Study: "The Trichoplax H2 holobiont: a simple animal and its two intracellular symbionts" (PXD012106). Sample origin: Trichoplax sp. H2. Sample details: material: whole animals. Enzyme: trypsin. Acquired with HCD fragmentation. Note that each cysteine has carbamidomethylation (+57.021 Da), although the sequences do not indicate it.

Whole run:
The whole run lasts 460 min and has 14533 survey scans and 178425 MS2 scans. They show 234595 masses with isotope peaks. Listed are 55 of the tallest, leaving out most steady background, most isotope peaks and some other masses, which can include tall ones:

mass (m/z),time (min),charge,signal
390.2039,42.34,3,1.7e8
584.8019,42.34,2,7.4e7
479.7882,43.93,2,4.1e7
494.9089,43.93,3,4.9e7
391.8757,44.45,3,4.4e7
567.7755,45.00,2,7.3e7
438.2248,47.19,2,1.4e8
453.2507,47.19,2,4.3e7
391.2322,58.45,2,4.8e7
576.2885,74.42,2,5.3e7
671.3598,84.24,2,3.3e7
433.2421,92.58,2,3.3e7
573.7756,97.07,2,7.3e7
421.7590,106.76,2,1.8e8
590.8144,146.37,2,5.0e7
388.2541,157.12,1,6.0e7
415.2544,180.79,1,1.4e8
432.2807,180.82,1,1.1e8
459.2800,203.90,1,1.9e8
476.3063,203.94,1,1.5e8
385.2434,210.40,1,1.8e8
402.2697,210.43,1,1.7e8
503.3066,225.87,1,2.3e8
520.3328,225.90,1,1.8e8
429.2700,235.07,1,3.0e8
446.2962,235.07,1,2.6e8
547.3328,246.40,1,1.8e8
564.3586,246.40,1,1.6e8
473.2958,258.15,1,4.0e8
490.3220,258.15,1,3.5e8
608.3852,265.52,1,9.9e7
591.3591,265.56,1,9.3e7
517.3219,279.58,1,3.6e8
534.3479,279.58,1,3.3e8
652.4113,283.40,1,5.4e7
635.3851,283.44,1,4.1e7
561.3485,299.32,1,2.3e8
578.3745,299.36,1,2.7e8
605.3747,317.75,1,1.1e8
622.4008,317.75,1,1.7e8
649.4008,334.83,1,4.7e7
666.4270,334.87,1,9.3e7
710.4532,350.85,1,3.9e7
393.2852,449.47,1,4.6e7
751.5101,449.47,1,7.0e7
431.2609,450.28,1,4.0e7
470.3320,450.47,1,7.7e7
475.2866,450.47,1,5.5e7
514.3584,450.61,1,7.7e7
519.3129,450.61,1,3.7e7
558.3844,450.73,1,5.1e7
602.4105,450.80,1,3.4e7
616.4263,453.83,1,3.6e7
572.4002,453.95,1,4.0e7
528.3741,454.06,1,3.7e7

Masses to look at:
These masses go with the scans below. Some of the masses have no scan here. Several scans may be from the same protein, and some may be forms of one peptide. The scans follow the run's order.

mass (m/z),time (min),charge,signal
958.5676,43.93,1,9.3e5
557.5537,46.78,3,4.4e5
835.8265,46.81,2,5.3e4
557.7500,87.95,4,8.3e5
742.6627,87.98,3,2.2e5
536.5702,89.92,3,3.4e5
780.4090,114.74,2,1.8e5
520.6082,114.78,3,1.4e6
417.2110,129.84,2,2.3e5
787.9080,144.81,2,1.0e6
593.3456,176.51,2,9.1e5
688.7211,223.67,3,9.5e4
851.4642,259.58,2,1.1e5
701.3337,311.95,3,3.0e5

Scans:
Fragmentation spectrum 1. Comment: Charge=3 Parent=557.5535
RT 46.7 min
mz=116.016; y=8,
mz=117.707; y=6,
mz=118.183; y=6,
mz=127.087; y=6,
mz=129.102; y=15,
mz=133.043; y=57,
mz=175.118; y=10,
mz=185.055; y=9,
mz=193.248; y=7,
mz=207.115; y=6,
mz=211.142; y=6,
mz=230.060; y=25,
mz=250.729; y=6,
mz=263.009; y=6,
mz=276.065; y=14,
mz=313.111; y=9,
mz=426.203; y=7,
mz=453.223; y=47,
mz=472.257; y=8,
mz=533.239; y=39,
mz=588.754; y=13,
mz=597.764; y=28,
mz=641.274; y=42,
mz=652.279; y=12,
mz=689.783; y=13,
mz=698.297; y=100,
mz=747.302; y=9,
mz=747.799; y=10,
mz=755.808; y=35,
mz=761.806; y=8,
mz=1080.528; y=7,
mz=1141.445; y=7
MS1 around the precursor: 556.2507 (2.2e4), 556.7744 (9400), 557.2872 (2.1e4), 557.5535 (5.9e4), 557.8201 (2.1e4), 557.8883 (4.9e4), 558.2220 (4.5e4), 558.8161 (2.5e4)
Likeliest peptide: CDNSECPRPGCYR
Probability: 99%
Runners-up: none
Assignments:
| m/z | ion |
|---|---|
| 133.043 | a1 |
| 175.118 | y1 |
| 276.065 | b2 |
| 453.223 | y7²⁺ |
| 533.239 | y8²⁺ |
| 588.754 | y9-H2O²⁺ |
| 597.764 | y9²⁺ |
| 641.274 | y10²⁺ |
| 652.279 | y5 |
| 689.783 | y11-NH3²⁺ |
| 698.297 | y11²⁺ |
| 747.302 | y12-NH3²⁺ |
| 747.799 | y12-NH3²⁺ 13C |
| 755.808 | y12²⁺ |

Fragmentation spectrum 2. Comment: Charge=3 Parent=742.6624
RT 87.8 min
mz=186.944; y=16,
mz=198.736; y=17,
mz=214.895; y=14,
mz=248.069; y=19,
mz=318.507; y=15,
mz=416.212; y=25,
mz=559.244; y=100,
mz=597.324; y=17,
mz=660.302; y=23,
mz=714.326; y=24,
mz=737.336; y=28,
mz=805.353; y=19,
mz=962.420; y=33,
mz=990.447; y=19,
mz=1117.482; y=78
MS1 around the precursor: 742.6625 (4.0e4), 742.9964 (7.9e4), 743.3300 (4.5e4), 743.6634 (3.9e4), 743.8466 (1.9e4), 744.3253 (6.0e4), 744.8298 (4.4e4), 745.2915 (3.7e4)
Likeliest peptide: SCGSVKEDVFPCERPGCGGK
Probability: 60%
Runners-up: something unlisted 40%
Assignments:
| m/z | ion |
|---|---|
| 248.069 | b2 |
| 559.244 | y10²⁺ |
| 714.326 | y7-NH3 |
| 962.420 | b9 |
| 1117.482 | y10 |

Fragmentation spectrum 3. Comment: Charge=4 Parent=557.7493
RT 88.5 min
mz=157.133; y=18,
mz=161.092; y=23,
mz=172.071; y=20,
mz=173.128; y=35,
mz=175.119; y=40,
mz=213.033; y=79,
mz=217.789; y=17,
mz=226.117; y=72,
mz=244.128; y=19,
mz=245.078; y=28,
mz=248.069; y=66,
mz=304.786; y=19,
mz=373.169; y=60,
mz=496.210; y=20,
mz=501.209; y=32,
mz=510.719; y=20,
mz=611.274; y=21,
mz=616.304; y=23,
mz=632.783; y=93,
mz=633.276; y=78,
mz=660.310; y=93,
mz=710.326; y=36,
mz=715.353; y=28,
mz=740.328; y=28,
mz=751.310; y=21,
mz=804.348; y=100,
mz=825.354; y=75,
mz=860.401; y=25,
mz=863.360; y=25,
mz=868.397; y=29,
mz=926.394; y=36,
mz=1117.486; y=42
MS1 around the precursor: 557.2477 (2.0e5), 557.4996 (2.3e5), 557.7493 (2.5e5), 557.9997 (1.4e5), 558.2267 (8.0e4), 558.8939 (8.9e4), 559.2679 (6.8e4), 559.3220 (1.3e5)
Likeliest peptide: SCGSVKEDVFPCERPGCGGK picked at isotope +2
Probability: 90%
Runners-up: none
Assignments:
| m/z | ion |
|---|---|
| 244.128 | y3-NH3 |
| 245.078 | internal ED |
| 248.069 | b2 |
| 373.169 | y10³⁺ |
| 510.719 | y9²⁺ |
| 632.783 | y11²⁺ |
| 660.310 | y18³⁺ |
| 804.348 | y14²⁺ |
| 860.401 | y8 |
| 863.360 | b8 |
| 868.397 | y15²⁺ |
| 1117.486 | y10 |

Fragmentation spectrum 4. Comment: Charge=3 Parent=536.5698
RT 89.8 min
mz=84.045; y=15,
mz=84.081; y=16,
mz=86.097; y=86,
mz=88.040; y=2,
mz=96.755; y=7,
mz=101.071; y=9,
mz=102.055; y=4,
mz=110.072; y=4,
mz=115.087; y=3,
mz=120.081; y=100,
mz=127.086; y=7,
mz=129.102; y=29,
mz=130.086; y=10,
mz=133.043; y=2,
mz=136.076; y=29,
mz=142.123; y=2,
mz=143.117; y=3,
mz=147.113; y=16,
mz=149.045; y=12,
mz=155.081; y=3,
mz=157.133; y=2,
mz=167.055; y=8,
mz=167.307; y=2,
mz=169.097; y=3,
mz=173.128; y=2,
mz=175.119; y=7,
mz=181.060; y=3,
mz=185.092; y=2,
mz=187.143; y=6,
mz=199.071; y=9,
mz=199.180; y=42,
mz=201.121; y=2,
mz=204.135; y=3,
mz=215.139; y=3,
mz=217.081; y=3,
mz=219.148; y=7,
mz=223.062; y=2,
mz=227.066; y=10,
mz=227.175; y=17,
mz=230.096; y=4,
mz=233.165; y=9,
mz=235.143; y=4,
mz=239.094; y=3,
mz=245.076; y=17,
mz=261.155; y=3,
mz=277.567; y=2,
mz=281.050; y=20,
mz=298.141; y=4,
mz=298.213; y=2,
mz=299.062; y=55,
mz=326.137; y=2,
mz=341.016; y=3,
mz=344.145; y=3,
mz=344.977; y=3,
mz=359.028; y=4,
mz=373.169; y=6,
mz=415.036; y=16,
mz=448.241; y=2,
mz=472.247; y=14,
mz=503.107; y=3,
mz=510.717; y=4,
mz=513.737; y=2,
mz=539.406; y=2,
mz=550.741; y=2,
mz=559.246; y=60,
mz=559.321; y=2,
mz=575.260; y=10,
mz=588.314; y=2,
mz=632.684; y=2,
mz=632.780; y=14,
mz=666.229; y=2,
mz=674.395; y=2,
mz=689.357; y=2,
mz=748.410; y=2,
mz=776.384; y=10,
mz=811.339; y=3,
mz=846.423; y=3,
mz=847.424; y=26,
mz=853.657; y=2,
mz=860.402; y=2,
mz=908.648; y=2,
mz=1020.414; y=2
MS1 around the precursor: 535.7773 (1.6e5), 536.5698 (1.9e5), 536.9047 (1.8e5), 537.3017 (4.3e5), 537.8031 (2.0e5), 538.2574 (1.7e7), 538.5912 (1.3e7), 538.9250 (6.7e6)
Likeliest peptide: EDVFPCERPGCGGK
Probability: 99%
Runners-up: none
Assignments:
| m/z | ion |
|---|---|
| 84.045 | Imm-E-H2O |
| 84.081 | Imm-K-NH3 |
| 88.040 | Imm-D |
| 102.055 | a1 |
| 120.081 | Imm-F |
| 129.102 | y1-H2O |
| 130.086 | y1-NH3 |
| 133.043 | Imm-C(cam) |
| 147.113 | y1 |
| 204.135 | y2 |
| 217.081 | a2 |
| 227.066 | b2-H2O |
| 245.076 | b2 |
| 261.155 | y3 |
| 326.137 | b3-H2O |
| 344.145 | b3 |
| 510.717 | y9²⁺ |
| 559.246 | y10²⁺ |
| 575.260 | y6 |
| 632.780 | y11²⁺ |
| 860.402 | y8 |
Likely interfering peptide: IIASTLNEGR [z=2] - y1 175.119, b2 227.175, b3 298.213, y6 689.357, y7 776.384, y8 847.424

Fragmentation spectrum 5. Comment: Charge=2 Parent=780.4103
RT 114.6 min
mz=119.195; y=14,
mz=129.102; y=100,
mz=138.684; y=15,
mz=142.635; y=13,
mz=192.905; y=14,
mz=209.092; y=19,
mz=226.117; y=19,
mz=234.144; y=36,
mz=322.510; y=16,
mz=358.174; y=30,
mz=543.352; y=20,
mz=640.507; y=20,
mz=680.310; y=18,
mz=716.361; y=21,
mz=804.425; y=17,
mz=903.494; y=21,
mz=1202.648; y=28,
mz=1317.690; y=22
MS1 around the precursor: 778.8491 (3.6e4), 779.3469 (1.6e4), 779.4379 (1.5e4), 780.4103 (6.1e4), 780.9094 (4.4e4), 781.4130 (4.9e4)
Likeliest peptide: NKDGEIVCTPIVSK
Probability: 90%
Runners-up: none
Assignments:
| m/z | ion |
|---|---|
| 129.102 | y1-H2O |
| 226.117 | b2-NH3 |
| 234.144 | y2 |
| 358.174 | b3 |
| 543.352 | y5 |
| 804.425 | y7 |
| 903.494 | y8 |
| 1202.648 | y11 |
| 1317.690 | y12 |

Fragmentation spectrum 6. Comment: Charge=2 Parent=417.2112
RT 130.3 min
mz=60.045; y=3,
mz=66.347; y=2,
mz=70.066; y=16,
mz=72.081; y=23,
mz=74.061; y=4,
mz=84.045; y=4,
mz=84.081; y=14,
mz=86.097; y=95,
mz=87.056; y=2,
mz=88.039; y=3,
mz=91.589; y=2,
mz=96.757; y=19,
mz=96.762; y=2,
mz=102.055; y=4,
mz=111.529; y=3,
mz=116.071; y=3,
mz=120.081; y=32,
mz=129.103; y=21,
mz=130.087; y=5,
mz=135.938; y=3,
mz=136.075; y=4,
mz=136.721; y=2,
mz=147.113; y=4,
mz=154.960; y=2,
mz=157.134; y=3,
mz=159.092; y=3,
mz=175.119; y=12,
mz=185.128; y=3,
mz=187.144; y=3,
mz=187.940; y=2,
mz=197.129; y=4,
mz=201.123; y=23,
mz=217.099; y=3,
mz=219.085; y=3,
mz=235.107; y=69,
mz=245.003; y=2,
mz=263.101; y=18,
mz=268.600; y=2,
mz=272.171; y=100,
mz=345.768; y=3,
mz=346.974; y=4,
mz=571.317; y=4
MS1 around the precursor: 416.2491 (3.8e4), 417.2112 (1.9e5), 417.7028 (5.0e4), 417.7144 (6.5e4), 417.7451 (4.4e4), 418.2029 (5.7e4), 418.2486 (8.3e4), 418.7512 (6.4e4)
Likeliest peptide: DFLADPR
Probability: 55%
Runners-up: something unlisted 45%
Assignments:
| m/z | ion |
|---|---|
| 70.066 | Imm-P |
| 86.097 | Imm-L/I |
| 88.039 | a1 |
| 120.081 | Imm-F |
| 157.134 | internal LA-CO |
| 175.119 | y1 |
| 185.128 | internal LA |
| 235.107 | a2 |
| 263.101 | b2 |
| 272.171 | y2 |
| 571.317 | y5 |

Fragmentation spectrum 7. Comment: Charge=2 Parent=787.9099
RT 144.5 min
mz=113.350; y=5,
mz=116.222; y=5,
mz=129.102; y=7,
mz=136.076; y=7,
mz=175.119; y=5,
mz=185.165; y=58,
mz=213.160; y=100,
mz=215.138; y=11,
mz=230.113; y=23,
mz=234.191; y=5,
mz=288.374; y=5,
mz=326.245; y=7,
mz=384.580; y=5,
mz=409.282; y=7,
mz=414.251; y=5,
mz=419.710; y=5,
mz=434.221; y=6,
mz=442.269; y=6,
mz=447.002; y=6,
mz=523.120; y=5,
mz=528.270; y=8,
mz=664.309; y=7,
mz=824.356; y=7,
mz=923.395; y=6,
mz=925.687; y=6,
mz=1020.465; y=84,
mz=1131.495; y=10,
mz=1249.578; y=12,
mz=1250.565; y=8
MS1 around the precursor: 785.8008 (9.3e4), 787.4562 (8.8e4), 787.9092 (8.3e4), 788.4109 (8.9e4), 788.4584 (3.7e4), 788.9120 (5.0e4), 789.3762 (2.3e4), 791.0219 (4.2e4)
Likeliest peptide: VLLTQPVCTETGEK
Probability: 90%
Runners-up: none
Assignments:
| m/z | ion |
|---|---|
| 129.102 | y1-H2O |
| 185.165 | a2 |
| 213.160 | b2 |
| 215.138 | internal LT |
| 230.113 | internal TQ |
| 326.245 | b3 |
| 409.282 | b4-H2O |
| 434.221 | y4 |
| 664.309 | y6 |
| 824.356 | y7 |
| 1020.465 | y9 |
| 1131.495 | y10-NH3 |
| 1249.578 | y11 |

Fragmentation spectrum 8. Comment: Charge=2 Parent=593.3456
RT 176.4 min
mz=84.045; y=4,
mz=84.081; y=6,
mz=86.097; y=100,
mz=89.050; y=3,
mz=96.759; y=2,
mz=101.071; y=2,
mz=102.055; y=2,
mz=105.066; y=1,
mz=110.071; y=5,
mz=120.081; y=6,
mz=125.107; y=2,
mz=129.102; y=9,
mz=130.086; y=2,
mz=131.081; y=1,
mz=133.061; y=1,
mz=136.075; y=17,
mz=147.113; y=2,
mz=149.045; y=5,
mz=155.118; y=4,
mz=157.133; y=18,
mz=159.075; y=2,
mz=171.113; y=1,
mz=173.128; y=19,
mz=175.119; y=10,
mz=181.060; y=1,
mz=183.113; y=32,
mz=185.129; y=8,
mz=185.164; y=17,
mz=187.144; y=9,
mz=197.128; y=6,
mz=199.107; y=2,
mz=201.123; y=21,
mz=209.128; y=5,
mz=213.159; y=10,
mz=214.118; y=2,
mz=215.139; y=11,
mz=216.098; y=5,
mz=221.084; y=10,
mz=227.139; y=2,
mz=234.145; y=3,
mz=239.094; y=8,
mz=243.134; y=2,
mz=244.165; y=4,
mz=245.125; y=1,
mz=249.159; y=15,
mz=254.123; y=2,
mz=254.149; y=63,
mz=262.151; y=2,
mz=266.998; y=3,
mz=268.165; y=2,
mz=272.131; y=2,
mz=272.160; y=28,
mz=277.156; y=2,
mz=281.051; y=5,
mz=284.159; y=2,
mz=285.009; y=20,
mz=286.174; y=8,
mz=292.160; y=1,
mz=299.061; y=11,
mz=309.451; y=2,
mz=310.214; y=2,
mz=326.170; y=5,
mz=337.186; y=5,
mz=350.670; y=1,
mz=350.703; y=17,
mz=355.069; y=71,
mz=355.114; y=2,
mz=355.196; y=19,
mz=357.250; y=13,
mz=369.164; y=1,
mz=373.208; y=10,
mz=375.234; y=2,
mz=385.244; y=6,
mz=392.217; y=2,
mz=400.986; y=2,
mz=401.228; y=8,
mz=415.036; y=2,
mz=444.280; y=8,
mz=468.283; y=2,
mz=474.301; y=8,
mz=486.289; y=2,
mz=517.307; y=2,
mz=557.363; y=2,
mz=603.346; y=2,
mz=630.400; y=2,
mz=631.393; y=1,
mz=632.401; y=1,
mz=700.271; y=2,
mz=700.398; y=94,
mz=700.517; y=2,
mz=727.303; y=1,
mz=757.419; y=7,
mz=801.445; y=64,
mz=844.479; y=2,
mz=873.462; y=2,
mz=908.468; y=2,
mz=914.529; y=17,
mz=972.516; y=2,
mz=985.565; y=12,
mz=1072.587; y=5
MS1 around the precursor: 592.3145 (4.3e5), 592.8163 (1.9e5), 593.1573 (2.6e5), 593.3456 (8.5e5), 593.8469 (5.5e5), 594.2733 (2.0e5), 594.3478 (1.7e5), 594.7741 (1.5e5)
Likeliest peptide: LSAITPEVISR
Probability: 99%
Runners-up: none
Assignments:
| m/z | ion |
|---|---|
| 84.045 | Imm-E-H2O |
| 86.097 | Imm-L/I |
| 102.055 | Imm-E |
| 131.081 | internal SA-CO |
| 157.133 | internal AI-CO |
| 159.075 | internal SA |
| 171.113 | internal TP-CO |
| 173.128 | a2 |
| 175.119 | y1 |
| 183.113 | b2-H2O |
| 185.129 | internal AI |
| 185.164 | internal VI-CO |
| 187.144 | internal IT-CO |
| 197.128 | internal IT-H2O |
| 199.107 | internal TP |
| 201.123 | b2 |
| 213.159 | internal VI |
| 215.139 | internal IT |
| 244.165 | a3 |
| 245.125 | y2-NH3 |
| 254.149 | b3-H2O |
| 262.151 | y2 |
| 268.165 | internal AIT-H2O |
| 272.160 | b3 |
| 286.174 | internal AIT |
| 326.170 | internal PEV |
| 350.703 | y6²⁺ |
| 357.250 | a4 |
| 373.208 | internal SAIT |
| 375.234 | y3 |
| 385.244 | b4 |
| 392.217 | y7-H2O²⁺ |
| 401.228 | y7²⁺ |
| 468.283 | b5-H2O |
| 474.301 | y4 |
| 486.289 | b5 |
| 603.346 | y5 |
| 700.398 | y6 |
| 801.445 | y7 |
| 914.529 | y8 |
| 985.565 | y9 |

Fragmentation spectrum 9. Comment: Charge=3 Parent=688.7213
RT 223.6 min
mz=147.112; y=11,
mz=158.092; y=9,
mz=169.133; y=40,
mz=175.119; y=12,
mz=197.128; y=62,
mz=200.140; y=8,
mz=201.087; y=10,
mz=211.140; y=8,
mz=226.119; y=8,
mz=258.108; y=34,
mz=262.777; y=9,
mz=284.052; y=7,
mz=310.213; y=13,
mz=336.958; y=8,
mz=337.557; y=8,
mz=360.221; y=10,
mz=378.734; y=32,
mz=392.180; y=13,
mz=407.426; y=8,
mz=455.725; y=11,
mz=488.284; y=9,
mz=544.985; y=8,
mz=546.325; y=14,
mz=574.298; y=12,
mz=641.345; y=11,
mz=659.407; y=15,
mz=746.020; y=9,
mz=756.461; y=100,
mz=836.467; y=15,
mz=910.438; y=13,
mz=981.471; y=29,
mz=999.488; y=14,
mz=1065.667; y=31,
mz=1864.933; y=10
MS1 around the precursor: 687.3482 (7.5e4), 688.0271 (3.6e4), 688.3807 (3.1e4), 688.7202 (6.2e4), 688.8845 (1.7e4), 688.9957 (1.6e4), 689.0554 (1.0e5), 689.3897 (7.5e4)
Likeliest peptide: FVHGTVAESAPVIPISAQLK
Probability: 90%
Runners-up: none
Assignments:
| m/z | ion |
|---|---|
| 147.112 | y1 |
| 169.133 | internal PV-CO |
| 197.128 | internal PV |
| 201.087 | internal AE |
| 310.213 | internal PVI |
| 378.734 | y7²⁺ |
| 455.725 | b9-H2O²⁺ |
| 546.325 | y5 |
| 641.345 | b6 |
| 659.407 | y6 |
| 756.461 | y7 |
| 910.438 | b9-H2O |
| 981.471 | b10-H2O |
| 999.488 | b10 |
| 1065.667 | y10 |

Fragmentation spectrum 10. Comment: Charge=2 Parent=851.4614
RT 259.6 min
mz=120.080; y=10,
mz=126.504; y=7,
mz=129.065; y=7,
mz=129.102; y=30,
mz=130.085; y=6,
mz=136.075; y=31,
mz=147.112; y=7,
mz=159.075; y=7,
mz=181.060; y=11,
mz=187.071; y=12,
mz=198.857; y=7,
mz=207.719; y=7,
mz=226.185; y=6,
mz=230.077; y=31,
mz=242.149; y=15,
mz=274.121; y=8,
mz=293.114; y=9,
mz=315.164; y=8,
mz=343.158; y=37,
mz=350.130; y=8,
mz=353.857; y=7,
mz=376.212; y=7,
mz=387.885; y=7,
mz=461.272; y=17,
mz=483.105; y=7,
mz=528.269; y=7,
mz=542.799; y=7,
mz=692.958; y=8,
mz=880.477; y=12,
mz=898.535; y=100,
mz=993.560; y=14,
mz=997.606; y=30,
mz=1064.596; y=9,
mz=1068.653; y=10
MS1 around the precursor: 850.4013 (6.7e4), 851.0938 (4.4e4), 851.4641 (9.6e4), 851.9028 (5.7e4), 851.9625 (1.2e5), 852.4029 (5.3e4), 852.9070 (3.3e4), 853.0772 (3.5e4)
Likeliest peptide: NDLQYAVPGGLIGVGTK
Probability: 90%
Runners-up: none
Assignments:
| m/z | ion |
|---|---|
| 129.102 | y1-H2O |
| 130.085 | y1-NH3 |
| 136.075 | Imm-Y |
| 147.112 | y1 |
| 159.075 | internal GT |
| 230.077 | b2 |
| 242.149 | internal LQ |
| 315.164 | a3 |
| 343.158 | b3 |
| 461.272 | y5 |
| 898.535 | y10 |
| 997.606 | y11 |
| 1068.653 | y12 |

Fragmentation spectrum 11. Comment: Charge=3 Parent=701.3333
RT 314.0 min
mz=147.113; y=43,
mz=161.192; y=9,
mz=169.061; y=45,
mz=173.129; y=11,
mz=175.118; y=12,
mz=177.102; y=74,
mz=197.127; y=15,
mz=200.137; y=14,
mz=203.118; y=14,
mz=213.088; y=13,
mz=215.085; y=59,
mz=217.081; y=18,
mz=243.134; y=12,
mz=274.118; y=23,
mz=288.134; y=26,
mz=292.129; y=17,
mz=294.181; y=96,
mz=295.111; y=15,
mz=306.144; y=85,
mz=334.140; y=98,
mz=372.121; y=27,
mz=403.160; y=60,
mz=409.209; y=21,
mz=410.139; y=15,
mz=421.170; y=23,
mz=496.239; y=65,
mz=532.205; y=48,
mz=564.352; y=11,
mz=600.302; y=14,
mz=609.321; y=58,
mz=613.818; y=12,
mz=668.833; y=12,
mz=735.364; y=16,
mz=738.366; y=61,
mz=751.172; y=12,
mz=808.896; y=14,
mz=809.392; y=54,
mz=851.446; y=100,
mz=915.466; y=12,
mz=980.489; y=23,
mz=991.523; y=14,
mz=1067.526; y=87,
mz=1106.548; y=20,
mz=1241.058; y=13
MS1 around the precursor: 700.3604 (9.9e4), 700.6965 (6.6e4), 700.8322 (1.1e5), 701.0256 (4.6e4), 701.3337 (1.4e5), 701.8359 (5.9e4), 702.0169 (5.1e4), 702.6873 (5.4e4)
Likeliest peptide: no peptide assigned

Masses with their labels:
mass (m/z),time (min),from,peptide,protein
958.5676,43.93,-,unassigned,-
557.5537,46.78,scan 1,CDNSECPRPGCYR,protein-synthesizing GTPase (B3RYA1)
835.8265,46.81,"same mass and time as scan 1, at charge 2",CDNSECPRPGCYR,protein-synthesizing GTPase (B3RYA1)
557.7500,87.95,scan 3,SCGSVKEDVFPCERPGCGGK picked at isotope +2,protein-synthesizing GTPase (B3RYA1)
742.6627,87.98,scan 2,SCGSVKEDVFPCERPGCGGK (uncertain),"protein-synthesizing GTPase (B3RYA1), if the peptide is right"
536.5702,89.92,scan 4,EDVFPCERPGCGGK,protein-synthesizing GTPase (B3RYA1)
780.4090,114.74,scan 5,NKDGEIVCTPIVSK,protein-synthesizing GTPase (B3RYA1)
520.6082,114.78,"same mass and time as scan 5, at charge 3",NKDGEIVCTPIVSK,protein-synthesizing GTPase (B3RYA1)
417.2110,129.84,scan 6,DFLADPR (uncertain),"protein-synthesizing GTPase (B3RYA1), if the peptide is right"
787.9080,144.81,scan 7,VLLTQPVCTETGEK,protein-synthesizing GTPase (B3RYA1)
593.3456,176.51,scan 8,LSAITPEVISR,protein-synthesizing GTPase (B3RYA1)
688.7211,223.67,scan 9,FVHGTVAESAPVIPISAQLK,protein-synthesizing GTPase (B3RYA1)
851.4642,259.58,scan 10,NDLQYAVPGGLIGVGTK,protein-synthesizing GTPase (B3RYA1)
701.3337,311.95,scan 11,unassigned,-

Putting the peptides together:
- Scans 1, 3, 4, 5, 7, 8, 9 and 10: 8 peptides of protein-synthesizing GTPase (TRIADDRAFT_37737, B3RYA1, Trichoplax adhaerens). These scans cover residues 37-47, 100-132, 219-238, 313-326, 335-351 and 436-449 of its 487 residues. Scans 2 and 6 may belong here too.